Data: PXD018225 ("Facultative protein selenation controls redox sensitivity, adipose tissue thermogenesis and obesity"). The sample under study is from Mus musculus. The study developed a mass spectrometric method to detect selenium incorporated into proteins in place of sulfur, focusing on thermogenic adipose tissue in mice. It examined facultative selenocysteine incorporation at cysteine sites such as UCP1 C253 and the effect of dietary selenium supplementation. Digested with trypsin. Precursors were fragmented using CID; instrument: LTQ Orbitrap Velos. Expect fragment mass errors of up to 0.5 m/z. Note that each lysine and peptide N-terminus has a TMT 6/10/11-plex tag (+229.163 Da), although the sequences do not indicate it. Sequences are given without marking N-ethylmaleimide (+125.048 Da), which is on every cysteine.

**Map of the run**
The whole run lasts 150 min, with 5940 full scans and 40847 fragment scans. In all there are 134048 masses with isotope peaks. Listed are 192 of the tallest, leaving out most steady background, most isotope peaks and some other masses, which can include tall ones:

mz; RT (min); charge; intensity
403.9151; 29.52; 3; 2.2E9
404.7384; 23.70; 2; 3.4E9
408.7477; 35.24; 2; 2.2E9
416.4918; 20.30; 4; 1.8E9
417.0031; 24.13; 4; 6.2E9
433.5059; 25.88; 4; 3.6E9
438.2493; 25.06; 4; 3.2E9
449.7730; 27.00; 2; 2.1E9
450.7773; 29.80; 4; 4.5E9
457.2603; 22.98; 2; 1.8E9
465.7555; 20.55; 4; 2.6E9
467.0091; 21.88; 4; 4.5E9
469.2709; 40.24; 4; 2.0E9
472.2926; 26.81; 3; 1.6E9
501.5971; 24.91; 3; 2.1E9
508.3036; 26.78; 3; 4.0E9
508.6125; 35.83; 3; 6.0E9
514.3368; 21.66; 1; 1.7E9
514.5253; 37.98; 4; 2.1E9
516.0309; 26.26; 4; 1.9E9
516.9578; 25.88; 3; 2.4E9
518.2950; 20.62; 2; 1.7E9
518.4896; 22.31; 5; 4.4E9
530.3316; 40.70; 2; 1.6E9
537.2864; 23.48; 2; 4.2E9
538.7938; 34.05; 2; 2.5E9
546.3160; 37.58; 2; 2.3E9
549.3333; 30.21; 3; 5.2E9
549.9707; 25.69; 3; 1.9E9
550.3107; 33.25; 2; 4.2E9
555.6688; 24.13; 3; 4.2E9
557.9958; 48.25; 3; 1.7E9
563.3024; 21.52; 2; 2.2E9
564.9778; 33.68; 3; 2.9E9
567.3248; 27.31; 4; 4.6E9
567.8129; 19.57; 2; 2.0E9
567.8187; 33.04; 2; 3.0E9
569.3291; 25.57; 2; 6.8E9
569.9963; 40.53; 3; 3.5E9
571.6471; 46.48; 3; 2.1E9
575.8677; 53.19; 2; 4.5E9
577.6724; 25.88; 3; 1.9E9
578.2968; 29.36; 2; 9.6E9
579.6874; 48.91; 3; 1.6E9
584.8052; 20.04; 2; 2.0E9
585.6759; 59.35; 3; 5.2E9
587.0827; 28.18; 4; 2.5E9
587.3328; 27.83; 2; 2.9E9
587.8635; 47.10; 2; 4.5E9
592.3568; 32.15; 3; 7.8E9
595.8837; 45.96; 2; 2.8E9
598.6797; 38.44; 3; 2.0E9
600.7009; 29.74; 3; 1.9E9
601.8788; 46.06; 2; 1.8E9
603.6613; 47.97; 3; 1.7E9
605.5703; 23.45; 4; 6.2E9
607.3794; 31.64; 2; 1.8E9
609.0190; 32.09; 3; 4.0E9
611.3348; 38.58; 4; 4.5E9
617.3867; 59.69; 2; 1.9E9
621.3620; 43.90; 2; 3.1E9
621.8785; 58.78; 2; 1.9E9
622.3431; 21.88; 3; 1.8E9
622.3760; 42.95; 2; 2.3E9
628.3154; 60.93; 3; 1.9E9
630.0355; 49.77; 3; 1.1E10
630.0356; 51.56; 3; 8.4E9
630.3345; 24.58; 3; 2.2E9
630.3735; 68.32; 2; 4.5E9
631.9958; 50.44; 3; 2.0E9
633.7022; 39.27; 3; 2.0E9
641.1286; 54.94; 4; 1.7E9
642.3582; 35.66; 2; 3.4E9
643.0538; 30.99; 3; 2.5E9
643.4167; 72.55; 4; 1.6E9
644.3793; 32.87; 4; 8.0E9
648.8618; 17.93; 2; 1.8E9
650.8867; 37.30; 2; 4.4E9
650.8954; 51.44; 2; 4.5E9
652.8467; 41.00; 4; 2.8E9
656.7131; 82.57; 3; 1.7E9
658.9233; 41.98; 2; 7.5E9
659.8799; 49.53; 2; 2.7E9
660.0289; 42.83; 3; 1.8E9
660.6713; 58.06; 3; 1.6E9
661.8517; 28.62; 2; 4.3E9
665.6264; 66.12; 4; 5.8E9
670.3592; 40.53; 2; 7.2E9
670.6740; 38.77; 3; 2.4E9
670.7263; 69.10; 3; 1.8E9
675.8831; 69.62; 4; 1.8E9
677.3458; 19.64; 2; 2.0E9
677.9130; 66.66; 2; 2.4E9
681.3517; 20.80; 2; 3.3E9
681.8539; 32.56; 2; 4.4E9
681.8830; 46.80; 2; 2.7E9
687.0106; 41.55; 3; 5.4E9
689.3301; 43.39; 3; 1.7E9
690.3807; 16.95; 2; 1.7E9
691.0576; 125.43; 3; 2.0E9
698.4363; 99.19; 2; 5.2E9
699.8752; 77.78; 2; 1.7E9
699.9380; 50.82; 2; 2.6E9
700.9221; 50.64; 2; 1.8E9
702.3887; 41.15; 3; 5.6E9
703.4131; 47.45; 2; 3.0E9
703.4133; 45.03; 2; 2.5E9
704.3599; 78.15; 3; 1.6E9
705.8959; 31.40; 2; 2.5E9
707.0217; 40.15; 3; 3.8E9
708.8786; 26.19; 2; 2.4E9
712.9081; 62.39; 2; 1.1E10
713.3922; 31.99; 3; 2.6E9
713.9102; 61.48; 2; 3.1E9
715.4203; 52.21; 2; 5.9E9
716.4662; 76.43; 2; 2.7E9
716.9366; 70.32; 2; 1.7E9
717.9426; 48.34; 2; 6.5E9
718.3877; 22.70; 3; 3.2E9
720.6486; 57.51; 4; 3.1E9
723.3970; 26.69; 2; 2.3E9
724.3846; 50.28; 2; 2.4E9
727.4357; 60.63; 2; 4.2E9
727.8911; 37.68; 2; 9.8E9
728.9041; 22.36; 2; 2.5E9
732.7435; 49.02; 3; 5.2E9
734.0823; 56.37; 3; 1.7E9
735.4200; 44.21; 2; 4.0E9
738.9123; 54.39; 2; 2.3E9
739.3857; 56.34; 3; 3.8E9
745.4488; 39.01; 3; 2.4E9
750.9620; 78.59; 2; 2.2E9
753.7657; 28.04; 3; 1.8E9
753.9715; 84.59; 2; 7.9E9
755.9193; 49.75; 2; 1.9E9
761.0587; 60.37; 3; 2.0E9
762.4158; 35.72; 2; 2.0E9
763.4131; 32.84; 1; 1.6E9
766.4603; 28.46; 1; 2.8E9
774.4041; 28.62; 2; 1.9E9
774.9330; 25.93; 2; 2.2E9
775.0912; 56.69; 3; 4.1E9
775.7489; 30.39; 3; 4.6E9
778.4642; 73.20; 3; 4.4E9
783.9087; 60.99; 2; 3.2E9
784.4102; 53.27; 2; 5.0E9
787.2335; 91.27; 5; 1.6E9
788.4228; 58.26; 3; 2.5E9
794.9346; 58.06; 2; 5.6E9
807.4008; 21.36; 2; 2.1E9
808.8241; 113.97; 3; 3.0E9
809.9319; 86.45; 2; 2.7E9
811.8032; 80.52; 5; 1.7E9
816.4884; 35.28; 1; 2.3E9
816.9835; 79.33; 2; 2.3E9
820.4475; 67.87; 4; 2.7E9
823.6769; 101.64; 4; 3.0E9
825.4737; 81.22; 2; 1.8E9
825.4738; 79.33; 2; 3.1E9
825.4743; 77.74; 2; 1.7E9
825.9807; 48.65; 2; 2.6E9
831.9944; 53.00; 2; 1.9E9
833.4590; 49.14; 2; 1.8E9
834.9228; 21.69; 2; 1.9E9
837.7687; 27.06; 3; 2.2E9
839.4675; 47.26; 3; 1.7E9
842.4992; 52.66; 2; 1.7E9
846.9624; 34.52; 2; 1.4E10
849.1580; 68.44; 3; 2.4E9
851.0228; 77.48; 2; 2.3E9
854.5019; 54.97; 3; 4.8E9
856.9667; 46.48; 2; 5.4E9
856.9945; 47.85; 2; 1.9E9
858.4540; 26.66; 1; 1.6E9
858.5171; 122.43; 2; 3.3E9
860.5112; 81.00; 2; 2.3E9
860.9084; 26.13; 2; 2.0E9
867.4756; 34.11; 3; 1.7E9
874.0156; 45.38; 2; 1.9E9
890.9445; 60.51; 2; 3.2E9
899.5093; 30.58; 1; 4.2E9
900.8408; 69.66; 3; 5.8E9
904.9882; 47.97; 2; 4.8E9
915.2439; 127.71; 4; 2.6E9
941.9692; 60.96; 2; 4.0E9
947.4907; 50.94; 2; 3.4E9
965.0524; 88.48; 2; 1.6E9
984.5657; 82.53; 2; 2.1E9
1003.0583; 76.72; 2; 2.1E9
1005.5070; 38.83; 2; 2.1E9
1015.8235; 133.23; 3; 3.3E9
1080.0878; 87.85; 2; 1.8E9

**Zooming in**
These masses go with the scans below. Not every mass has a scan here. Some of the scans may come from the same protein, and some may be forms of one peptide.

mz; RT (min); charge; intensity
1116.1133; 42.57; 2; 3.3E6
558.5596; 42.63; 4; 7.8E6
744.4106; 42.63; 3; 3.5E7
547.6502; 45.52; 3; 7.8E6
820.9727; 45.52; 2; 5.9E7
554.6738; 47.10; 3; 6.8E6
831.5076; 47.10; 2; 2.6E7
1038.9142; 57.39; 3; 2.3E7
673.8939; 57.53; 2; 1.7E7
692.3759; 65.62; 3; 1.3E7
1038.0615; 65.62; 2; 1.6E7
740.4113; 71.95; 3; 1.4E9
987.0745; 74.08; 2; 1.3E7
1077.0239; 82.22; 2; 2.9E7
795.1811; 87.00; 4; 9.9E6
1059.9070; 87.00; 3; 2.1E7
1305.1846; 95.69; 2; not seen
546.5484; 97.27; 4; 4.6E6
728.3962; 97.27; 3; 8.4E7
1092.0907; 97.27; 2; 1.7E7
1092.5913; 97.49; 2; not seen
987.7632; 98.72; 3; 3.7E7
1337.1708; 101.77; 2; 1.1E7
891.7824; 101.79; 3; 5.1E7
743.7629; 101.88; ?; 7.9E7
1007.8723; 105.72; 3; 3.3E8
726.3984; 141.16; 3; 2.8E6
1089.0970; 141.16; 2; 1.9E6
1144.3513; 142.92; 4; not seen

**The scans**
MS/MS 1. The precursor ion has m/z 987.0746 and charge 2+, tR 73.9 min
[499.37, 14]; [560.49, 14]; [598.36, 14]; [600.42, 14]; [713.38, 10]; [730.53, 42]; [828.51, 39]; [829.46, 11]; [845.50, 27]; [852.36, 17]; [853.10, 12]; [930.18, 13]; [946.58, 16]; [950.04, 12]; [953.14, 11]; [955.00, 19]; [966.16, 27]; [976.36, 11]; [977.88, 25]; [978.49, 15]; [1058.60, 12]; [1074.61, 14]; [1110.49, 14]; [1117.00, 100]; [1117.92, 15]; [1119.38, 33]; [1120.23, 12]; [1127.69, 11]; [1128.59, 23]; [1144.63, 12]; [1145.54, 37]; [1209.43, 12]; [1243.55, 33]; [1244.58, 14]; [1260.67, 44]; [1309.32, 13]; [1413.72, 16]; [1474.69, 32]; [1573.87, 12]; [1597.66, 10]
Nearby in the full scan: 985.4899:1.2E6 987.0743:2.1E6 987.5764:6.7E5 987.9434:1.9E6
Annotation: 560.49 is y3 | 730.53 is y5 | 845.50 is y6 | 1074.61 is y8 | 1145.54 is y9 | 1260.67 is y10 | 1474.69 is y12 | 1573.87 is y13 | 499.37 is b3 | 600.42 is b4 | 713.38 is b5 | 828.51 is b6 | 1128.59 is b9 | 1243.55 is b10 | 1413.72 is b12 | 1127.69 is y9-H2O | 977.88 is precursor-H2O^2+ | 829.46 is b6 isotope | 1244.58 is b10 isotope
Putative peptide: AVVTLDANDDGILAK
Estimated confidence: 99%

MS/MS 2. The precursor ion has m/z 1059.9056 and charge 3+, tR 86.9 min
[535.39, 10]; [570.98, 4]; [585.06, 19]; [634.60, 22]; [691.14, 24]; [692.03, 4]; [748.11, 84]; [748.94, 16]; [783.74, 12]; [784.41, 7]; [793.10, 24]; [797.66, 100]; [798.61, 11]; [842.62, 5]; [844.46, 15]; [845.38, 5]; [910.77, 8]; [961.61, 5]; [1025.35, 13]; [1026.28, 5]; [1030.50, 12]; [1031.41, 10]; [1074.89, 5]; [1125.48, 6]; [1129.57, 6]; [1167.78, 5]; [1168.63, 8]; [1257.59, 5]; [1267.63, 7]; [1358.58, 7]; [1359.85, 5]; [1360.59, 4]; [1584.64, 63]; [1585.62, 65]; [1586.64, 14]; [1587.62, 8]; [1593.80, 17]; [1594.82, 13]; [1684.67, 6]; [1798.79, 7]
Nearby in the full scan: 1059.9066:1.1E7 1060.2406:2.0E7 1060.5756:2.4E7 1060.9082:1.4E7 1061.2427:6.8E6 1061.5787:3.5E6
Annotation: 1030.50 is y8 | 1129.57 is y9 | 1257.59 is y10 | 1358.58 is y11 | 1584.64 is y13 | 793.10 is y13^2+ | 842.62 is y14^2+ | 1167.78 is y20^2+ | 844.46 is b6 | 535.39 is b8^2+ | 1168.63 is b9 | 585.06 is b9^2+ | 1267.63 is b10 | 634.60 is b10^2+ | 691.14 is b11^2+ | 748.11 is b12^2+ | 1593.80 is b13 | 797.66 is b13^2+ | 910.77 is b15^2+ | 1025.35 is b17^2+ | 1074.89 is b18^2+ | 783.74 is y13-H2O^2+ | 845.38 is b6 isotope | 1031.41 is y8 isotope | 1585.62 is y13 isotope | 1594.82 is b13 isotope
Putative peptide: RSTQAAPQVVLNVPETQVTCLENGLR
Estimated confidence: 99%

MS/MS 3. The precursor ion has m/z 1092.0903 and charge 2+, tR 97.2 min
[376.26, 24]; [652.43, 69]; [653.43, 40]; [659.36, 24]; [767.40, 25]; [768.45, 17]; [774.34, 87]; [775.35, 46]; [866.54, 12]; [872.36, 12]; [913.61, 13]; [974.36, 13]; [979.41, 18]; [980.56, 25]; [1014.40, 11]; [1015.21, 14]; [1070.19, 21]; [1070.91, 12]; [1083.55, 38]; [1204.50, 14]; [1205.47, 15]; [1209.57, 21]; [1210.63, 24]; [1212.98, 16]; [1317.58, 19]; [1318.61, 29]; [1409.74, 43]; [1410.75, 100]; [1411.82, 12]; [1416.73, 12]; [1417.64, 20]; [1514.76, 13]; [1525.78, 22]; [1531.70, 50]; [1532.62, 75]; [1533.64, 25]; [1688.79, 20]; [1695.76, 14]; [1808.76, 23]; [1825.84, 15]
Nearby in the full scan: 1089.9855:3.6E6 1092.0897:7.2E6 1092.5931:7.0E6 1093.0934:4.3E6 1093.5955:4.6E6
Annotation: 376.26 is y1 | 652.43 is y3 | 767.40 is y4 | 866.54 is y5 | 979.41 is y6 | 1209.57 is y8 | 1409.74 is y10 | 659.36 is b3 | 774.34 is b4 | 974.36 is b6 | 1204.50 is b8 | 1317.58 is b9 | 1416.73 is b10 | 1531.70 is b11 | 775.35 is b4 isotope
Putative peptide: EHYDSLTELVDYLK
Estimated confidence: 99%

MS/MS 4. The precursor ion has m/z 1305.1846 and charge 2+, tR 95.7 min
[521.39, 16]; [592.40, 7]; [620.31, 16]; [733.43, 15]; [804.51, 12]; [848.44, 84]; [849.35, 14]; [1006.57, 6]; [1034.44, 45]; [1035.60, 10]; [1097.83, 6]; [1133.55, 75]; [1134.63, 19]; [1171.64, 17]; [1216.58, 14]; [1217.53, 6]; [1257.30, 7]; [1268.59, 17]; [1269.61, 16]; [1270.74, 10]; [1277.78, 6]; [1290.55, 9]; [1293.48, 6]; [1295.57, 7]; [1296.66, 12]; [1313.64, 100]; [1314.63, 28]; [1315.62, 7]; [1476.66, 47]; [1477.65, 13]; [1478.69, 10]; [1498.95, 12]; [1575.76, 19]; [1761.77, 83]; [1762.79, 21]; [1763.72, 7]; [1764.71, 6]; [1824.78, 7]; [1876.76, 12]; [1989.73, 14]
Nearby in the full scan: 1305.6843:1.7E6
Annotation: 804.51 is y7 | 1216.58 is y11 | 1313.64 is y12 | 1476.66 is y13 | 1575.76 is y14 | 1761.77 is y16 | 1876.76 is y17 | 521.39 is b2 | 620.31 is b3 | 733.43 is b4 | 848.44 is b5 | 1034.44 is b7 | 1133.55 is b8 | 1296.66 is b9 | 1295.57 is y12-H2O | 592.40 is a3 | 1006.57 is a7 | 1268.59 is a9 | 849.35 is b5 isotope | 1035.60 is b7 isotope | 1134.63 is b8 isotope | 1217.53 is y11 isotope | 1314.63 is y12 isotope | 1477.65 is y13 isotope | 1762.79 is y16 isotope
Putative peptide: YQVLDGEVYPPSVEQASVLMR
Estimated confidence: 90%

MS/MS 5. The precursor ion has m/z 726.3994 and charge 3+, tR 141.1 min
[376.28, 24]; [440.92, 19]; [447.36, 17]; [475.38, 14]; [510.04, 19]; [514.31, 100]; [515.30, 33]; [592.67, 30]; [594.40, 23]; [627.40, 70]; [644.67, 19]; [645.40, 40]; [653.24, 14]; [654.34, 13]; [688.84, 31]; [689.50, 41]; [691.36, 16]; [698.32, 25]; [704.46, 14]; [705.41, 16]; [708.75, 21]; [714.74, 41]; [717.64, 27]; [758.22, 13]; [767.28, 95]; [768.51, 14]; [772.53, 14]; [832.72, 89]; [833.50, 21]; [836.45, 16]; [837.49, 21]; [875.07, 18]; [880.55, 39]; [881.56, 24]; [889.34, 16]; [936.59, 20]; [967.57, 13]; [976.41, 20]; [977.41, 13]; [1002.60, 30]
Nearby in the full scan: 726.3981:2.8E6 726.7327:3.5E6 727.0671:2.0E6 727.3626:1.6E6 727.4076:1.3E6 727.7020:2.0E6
Annotation: 514.31 is y4 | 645.40 is y5 | 889.34 is y7 | 976.41 is y8 | 880.55 is b6 | 967.57 is b7 | 767.28 is b12^2+ | 832.72 is b13^2+ | 936.59 is b15-H2O^2+ | 515.30 is y4 isotope | 881.56 is b6 isotope | 977.41 is y8 isotope
Putative peptide: LTPLLLSSFSDEMPEIR
Estimated confidence: 99%

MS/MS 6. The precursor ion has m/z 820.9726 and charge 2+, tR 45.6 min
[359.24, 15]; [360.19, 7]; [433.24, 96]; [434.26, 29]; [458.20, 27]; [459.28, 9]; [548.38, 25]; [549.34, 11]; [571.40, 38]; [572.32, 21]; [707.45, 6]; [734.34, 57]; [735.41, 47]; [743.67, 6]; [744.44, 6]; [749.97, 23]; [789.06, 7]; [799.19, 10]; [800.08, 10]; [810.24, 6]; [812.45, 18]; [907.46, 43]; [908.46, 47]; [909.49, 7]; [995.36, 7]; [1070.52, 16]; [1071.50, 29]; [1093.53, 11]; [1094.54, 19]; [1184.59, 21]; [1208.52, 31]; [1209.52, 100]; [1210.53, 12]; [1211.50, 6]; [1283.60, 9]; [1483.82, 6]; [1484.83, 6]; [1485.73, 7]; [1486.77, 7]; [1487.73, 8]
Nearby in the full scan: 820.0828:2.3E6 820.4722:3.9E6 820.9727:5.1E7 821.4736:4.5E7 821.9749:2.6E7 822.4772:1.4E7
Annotation: 433.24 is y2 | 548.38 is y3 | 907.46 is y6 | 1070.52 is y7 | 458.20 is b2 | 571.40 is b3 | 734.34 is b4 | 1093.53 is b7 | 1208.52 is b8 | 359.24 is b1 or y1-NH3 | 434.26 is y2 isotope | 459.28 is b2 isotope | 549.34 is y3 isotope
Putative peptide: EVIYPYVN[Deamidated]GK
Estimated confidence: 99%

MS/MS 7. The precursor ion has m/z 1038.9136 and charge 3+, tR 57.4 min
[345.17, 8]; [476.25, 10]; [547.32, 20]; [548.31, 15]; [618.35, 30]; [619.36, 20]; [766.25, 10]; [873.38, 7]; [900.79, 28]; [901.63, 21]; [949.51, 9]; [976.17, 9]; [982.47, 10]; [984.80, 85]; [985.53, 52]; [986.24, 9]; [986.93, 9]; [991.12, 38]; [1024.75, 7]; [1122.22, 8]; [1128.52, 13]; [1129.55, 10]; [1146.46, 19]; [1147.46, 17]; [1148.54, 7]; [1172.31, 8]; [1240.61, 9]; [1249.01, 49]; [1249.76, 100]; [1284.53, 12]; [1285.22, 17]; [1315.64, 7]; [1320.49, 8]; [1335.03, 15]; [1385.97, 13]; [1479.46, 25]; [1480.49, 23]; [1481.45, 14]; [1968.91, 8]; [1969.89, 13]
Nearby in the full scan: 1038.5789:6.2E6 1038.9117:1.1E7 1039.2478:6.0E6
Annotation: 766.25 is y10^2+ | 900.79 is y13^2+ | 984.80 is y15^2+ | 1249.01 is y21^2+ | 1284.53 is y22^2+ | 345.17 is b1 | 476.25 is b2 | 547.32 is b3 | 618.35 is b4 | 873.38 is b7 | 1146.46 is b10 | 1128.52 is b10-H2O | 1129.55 is b10-H2O isotope | 1147.46 is b10 isotope
Putative peptide: DMAAPGTSSVPAPTAGNAEKLEIAK with an M+1 precursor
Estimated confidence: 50%
Other possibilities: DMAAPGTSSVPAPTAGN[Deamidated]AEKLEIAK (prob. 20%)
A deamidated peptide is hard to tell from a heavier isotope of the unmodified one.

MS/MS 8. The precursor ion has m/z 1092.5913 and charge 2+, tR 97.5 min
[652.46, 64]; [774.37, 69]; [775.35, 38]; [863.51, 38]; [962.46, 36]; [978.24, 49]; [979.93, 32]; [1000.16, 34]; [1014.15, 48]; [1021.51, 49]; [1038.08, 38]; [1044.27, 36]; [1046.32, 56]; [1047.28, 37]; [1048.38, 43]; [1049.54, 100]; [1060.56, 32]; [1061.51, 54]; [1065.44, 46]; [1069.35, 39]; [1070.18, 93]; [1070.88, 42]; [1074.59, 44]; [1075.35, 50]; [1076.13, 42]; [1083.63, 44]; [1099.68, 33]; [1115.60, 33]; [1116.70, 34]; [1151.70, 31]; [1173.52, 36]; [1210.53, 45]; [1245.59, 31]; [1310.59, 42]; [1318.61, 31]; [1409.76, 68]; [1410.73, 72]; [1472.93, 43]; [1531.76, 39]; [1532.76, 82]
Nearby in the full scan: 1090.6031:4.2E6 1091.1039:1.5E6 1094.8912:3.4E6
Annotation: 652.46 is y3 | 1409.76 is y10 | 774.37 is b4 | 1531.76 is b11 | 775.35 is b4 isotope | 1410.73 is y10 isotope
Putative peptide: EHYDSLTELVDYLK with an M+1 precursor
Estimated confidence: 45%

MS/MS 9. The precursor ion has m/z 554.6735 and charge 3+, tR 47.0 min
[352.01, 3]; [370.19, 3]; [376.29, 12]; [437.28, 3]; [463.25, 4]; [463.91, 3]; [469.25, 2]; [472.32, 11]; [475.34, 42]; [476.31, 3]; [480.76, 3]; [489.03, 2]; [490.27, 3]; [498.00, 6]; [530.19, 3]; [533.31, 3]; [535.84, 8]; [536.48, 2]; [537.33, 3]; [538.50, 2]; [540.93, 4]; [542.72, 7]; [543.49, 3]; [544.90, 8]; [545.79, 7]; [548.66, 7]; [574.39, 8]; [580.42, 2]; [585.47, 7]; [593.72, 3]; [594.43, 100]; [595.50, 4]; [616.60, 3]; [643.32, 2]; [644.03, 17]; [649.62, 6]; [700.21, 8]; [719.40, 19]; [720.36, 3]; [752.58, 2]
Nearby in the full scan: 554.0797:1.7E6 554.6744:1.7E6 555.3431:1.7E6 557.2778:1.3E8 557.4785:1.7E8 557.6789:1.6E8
Annotation: 376.29 is y1 | 475.34 is y2 | 574.39 is y3 | 472.32 is y7^2+ | 719.40 is b4 | 544.90 is b8^2+ | 594.43 is b9^2+ | 644.03 is b10^2+ | 476.31 is y2 isotope | 720.36 is b4 isotope
Putative peptide: LTFQPGSQVVK
Estimated confidence: 99%

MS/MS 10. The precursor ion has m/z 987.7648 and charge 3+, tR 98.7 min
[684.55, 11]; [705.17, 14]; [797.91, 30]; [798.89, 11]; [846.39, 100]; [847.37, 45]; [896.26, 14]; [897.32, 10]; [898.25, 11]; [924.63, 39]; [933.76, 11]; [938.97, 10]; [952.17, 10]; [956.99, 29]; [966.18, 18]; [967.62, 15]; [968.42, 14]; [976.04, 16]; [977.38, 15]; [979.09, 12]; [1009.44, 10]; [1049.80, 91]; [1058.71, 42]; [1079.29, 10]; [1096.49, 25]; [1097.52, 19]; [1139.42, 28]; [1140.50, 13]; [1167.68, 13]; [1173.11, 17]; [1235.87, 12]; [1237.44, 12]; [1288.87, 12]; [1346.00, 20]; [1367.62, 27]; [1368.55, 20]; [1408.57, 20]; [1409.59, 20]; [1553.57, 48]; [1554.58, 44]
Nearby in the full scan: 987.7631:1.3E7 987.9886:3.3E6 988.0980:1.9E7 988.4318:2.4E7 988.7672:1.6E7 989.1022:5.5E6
Annotation: 846.39 is y7 | 1009.44 is y8 | 1096.49 is y9 | 1408.57 is y13 | 705.17 is y13^2+ | 797.91 is y14^2+ | 896.26 is b6 | 1139.42 is b8 | 1367.62 is b9 | 1553.57 is b10 | 898.25 is b13^2+ | 933.76 is b14^2+ | 977.38 is b15^2+ | 1058.71 is b16^2+ | 1288.87 is b20^2+ | 1346.00 is b21^2+ | 924.63 is b14-H2O^2+ | 1237.44 is y20^2+ or y11-NH3 | 847.37 is y7 isotope | 897.32 is b6 isotope | 1097.52 is y9 isotope | 1140.50 is b8 isotope | 1368.55 is b9 isotope | 1409.59 is y13 isotope | 1554.58 is b10 isotope
Putative peptide: DGSDYEGWCWPGSASYPDFTNPR
Estimated confidence: 90%

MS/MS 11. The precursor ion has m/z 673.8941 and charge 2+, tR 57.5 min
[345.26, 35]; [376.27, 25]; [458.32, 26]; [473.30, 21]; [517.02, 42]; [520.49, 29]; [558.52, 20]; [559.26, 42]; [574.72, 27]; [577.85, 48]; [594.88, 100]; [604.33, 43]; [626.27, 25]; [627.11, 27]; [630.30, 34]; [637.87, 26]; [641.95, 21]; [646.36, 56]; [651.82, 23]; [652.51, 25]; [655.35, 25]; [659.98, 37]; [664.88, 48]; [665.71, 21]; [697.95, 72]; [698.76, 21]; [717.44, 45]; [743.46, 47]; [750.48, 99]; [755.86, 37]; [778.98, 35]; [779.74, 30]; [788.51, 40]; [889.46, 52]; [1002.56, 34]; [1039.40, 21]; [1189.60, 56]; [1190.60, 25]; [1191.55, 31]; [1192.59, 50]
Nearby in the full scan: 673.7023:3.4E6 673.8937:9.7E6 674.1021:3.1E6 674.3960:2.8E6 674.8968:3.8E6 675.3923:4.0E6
Annotation: 376.27 is y1 | 604.33 is y2 | 717.44 is y3 | 788.51 is y4 | 889.46 is y5 | 1002.56 is y6 | 345.26 is b1 | 458.32 is b2 | 559.26 is b3 | 630.30 is b4 | 743.46 is b5 | 664.88 is precursor-H2O^2+
Putative peptide: DLTALCK
Estimated confidence: 99%

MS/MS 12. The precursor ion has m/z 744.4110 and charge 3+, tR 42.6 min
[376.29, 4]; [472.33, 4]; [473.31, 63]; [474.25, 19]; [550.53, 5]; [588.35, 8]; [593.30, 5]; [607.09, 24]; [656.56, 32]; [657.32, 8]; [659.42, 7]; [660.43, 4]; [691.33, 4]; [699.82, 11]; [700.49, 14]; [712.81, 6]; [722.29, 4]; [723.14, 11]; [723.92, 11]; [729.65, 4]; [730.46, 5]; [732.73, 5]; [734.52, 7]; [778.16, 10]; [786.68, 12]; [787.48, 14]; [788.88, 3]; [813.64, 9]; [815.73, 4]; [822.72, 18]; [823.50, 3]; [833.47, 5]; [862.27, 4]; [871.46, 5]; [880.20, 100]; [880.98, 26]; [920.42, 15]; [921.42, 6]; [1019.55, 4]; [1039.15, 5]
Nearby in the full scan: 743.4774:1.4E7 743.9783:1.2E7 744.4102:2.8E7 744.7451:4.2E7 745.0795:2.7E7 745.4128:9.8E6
Annotation: 376.29 is y1 | 473.31 is y2 | 588.35 is y3 | 659.42 is y4 | 833.47 is y6 | 920.42 is y7 | 1019.55 is y8 | 550.53 is b8^2+ | 607.09 is b9^2+ | 656.56 is b10^2+ | 699.82 is b11^2+ | 786.68 is b13^2+ | 822.72 is b14^2+ | 880.20 is b15^2+ | 778.16 is b13-H2O^2+ | 813.64 is b14-H2O^2+ | 474.25 is y2 isotope | 660.43 is y4 isotope | 921.42 is y7 isotope
Putative peptide: RFSFSGSTLVSSSADPK
Estimated confidence: 99%

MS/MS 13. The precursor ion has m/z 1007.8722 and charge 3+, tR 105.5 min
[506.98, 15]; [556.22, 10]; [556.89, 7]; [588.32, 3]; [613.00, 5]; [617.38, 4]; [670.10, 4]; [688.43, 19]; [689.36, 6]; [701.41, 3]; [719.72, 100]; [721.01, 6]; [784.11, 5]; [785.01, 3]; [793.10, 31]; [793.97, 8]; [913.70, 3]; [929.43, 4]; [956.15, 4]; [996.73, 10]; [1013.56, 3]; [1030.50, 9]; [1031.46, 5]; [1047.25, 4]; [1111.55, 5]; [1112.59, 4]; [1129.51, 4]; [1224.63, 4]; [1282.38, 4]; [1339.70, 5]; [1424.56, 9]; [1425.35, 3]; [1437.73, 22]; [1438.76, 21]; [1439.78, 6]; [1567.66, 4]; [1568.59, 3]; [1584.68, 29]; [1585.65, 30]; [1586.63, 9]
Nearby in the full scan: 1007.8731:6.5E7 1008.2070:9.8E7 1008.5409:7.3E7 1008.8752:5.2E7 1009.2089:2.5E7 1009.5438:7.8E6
Relative to scan 2, this peptide measures about 156.10 Da lighter. The peaks in common include scan 2's y8, y9, y13 and y13^2+. Moved by the same mass, divided by the ion's charge: that scan's b6 to 688.43 (b5 here), b13 to 1437.73 (b12 here), b13^2+ to 719.72 (b12^2+ here), b18^2+ to 996.73 (b17^2+ here).
Annotation: 588.32 is y5 | 701.41 is y6 | 929.43 is y7 | 1030.50 is y8 | 1129.51 is y9 | 1584.68 is y13 | 793.10 is y13^2+ | 956.15 is y16^2+ | 617.38 is b4 | 688.43 is b5 | 1224.63 is b10 | 1437.73 is b12 | 719.72 is b12^2+ | 996.73 is b17^2+ | 1047.25 is b18^2+ | 1282.38 is b21^2+ | 1424.56 is b24^2+ | 1567.66 is y13-NH3 | 556.22 is b9^2+ or y9-H2O^2+ | 689.36 is b5 isotope | 1031.46 is y8 isotope | 1438.76 is b12 isotope | 1568.59 is y13-NH3 isotope | 1585.65 is y13 isotope
Putative peptide: STQAAPQVVLNVPETQVTCLENGLR
Estimated confidence: 99%

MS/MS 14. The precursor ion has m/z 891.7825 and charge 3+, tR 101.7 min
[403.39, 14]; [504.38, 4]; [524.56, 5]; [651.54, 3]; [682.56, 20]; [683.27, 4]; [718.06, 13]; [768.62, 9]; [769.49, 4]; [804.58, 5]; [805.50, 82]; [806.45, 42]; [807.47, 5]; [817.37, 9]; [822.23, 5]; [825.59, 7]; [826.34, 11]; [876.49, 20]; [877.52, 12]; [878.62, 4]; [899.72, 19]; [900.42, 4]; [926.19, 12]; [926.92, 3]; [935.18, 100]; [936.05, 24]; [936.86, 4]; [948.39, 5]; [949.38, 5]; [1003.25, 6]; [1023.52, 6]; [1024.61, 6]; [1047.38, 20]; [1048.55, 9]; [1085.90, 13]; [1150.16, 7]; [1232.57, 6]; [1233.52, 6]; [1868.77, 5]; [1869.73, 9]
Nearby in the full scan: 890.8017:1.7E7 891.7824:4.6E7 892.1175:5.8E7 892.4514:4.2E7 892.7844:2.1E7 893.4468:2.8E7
Annotation: 504.38 is y2 | 651.54 is y3 | 805.50 is y5 | 403.39 is y5^2+ | 876.49 is y6 | 1023.52 is y7 | 948.39 is b6 | 1047.38 is b7 | 1232.57 is b9 | 682.56 is b10^2+ | 718.06 is b11^2+ | 768.62 is b12^2+ | 826.34 is b13^2+ | 899.72 is b14^2+ | 1868.77 is b15 | 935.18 is b15^2+ | 1085.90 is b18^2+ | 926.19 is b15-H2O^2+ | 817.37 is b13-H2O^2+ or b13-NH3^2+ | 806.45 is y5 isotope | 877.52 is y6 isotope | 1048.55 is b7 isotope | 1233.52 is b9 isotope
Putative peptide: YAACNAVGQMATDFAPGFQK
Estimated confidence: 90%

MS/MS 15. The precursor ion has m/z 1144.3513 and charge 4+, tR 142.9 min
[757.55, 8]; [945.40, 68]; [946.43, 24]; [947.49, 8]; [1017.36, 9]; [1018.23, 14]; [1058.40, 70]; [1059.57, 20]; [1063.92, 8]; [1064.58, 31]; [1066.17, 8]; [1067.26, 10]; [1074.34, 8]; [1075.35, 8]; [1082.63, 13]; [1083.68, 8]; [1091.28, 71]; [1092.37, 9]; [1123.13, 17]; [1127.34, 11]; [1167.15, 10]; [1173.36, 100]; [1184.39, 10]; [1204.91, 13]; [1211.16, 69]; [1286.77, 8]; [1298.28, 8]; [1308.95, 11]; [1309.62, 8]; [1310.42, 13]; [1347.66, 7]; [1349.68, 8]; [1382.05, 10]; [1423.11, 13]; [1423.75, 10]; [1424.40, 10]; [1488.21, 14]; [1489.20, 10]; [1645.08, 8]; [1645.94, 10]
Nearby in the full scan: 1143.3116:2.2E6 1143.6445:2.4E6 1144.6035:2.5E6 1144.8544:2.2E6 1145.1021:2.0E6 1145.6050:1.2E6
Annotation: 945.40 is y8 | 1058.40 is y9 | 1286.77 is y11 | 757.55 is b12^2+ | 1074.34 is b15^2+ | 1309.62 is b18^2+ | 1423.11 is b20^2+ | 1488.21 is b21^2+ | 1645.08 is b24^2+ | 946.43 is y8 isotope | 1059.57 is y9 isotope
Putative peptide: SLELTLGQEQNAYKLECLDLENTVEVLPSESLQER
Estimated confidence: 90%

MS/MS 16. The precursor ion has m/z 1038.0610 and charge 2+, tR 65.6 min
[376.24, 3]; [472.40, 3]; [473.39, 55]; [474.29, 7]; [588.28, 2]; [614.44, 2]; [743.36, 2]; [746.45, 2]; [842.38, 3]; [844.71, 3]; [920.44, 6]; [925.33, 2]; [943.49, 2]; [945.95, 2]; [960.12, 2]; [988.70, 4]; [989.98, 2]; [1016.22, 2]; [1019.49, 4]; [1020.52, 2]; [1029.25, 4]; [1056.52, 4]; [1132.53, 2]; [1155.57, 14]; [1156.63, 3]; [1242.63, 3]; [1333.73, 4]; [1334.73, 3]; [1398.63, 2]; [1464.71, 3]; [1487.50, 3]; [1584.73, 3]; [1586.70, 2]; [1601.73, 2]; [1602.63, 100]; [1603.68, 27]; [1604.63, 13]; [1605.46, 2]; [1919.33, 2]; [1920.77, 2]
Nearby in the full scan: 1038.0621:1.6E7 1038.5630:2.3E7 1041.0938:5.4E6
Relative to scan 12, the neutral mass is about 156.10 Da lighter. Shared peaks include scan 12's y1, y2, y3, y7 and y8.
Annotation: 376.24 is y1 | 473.39 is y2 | 588.28 is y3 | 746.45 is y5 | 920.44 is y7 | 1019.49 is y8 | 1132.53 is y9 | 1464.71 is y13 | 842.38 is b6 | 943.49 is b7 | 1056.52 is b8 | 1155.57 is b9 | 1242.63 is b10 | 1602.63 is b14 | 925.33 is b7-H2O | 1398.63 is b12-H2O | 1584.73 is b14-H2O | 1029.25 is precursor-H2O^2+ | 474.29 is y2 isotope | 1020.52 is y8 isotope | 1156.63 is b9 isotope | 1603.68 is b14 isotope
Putative peptide: FSFSGSTLVSSSADPK
Estimated confidence: 99%

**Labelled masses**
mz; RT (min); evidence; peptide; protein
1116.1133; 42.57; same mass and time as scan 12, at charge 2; RFSFSGSTLVSSSADPK; Ganab
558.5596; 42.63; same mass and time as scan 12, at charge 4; RFSFSGSTLVSSSADPK; Ganab
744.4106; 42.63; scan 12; RFSFSGSTLVSSSADPK; Ganab
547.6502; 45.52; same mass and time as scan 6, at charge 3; EVIYPYVN[Deamidated]GK; Steap4
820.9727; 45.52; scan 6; EVIYPYVN[Deamidated]GK; Steap4
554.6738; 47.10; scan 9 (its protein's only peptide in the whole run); LTFQPGSQVVK; Arsk (rests on one peptide)
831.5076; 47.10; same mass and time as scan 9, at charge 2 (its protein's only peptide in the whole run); LTFQPGSQVVK; Arsk (rests on one peptide)
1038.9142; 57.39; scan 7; DMAAPGTSSVPAPTAGNAEKLEIAK with an M+1 precursor (uncertain); Ddx46, if the peptide is right
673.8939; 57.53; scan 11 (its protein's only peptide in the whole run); DLTALCK; Kdm1a (rests on one peptide)
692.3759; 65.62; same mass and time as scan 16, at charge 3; FSFSGSTLVSSSADPK; Ganab
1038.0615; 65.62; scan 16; FSFSGSTLVSSSADPK; Ganab
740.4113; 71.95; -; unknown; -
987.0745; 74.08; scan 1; AVVTLDANDDGILAK; Pdhx
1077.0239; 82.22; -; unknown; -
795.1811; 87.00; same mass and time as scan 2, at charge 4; RSTQAAPQVVLNVPETQVTCLENGLR; Pmpcb
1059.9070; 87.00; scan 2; RSTQAAPQVVLNVPETQVTCLENGLR; Pmpcb
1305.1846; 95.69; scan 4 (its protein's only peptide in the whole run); YQVLDGEVYPPSVEQASVLMR; Ptgs1 (rests on one peptide)
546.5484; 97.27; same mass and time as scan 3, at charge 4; EHYDSLTELVDYLK; Steap4
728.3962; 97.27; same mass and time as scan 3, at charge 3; EHYDSLTELVDYLK; Steap4
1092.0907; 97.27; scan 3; EHYDSLTELVDYLK; Steap4
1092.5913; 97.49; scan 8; EHYDSLTELVDYLK with an M+1 precursor (only a guess); Steap4, if the peptide is right
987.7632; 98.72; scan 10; DGSDYEGWCWPGSASYPDFTNPR; Ganab
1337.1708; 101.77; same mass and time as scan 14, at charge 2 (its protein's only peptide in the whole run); YAACNAVGQMATDFAPGFQK; Ipo5 (rests on one peptide)
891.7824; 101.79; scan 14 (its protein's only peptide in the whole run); YAACNAVGQMATDFAPGFQK; Ipo5 (rests on one peptide)
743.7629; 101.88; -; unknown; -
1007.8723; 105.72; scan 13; STQAAPQVVLNVPETQVTCLENGLR; Pmpcb
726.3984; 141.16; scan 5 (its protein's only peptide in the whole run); LTPLLLSSFSDEMPEIR; Dnaaf5 (rests on one peptide)
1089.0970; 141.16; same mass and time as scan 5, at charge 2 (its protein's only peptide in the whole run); LTPLLLSSFSDEMPEIR; Dnaaf5 (rests on one peptide)
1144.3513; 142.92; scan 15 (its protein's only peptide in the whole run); SLELTLGQEQNAYKLECLDLENTVEVLPSESLQER; Jcad (rests on one peptide)

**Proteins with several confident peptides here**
- Scans 2 and 13: 2 peptides of Mitochondrial-processing peptidase subunit beta (Pmpcb, Q9CXT8). These scans cover residues 43-68 of its 489 residues.
- Scans 3 and 6: 2 peptides of Metalloreductase STEAP4 (Steap4, Q923B6). These scans cover residues 84-97 and 222-231 of its 470 residues. Scan 8 may belong here too.
- Scans 10, 12 and 16: 3 peptides of Neutral alpha-glucosidase AB (Ganab, Q8BHN3). These scans cover residues 494-516 and 864-880 of its 944 residues.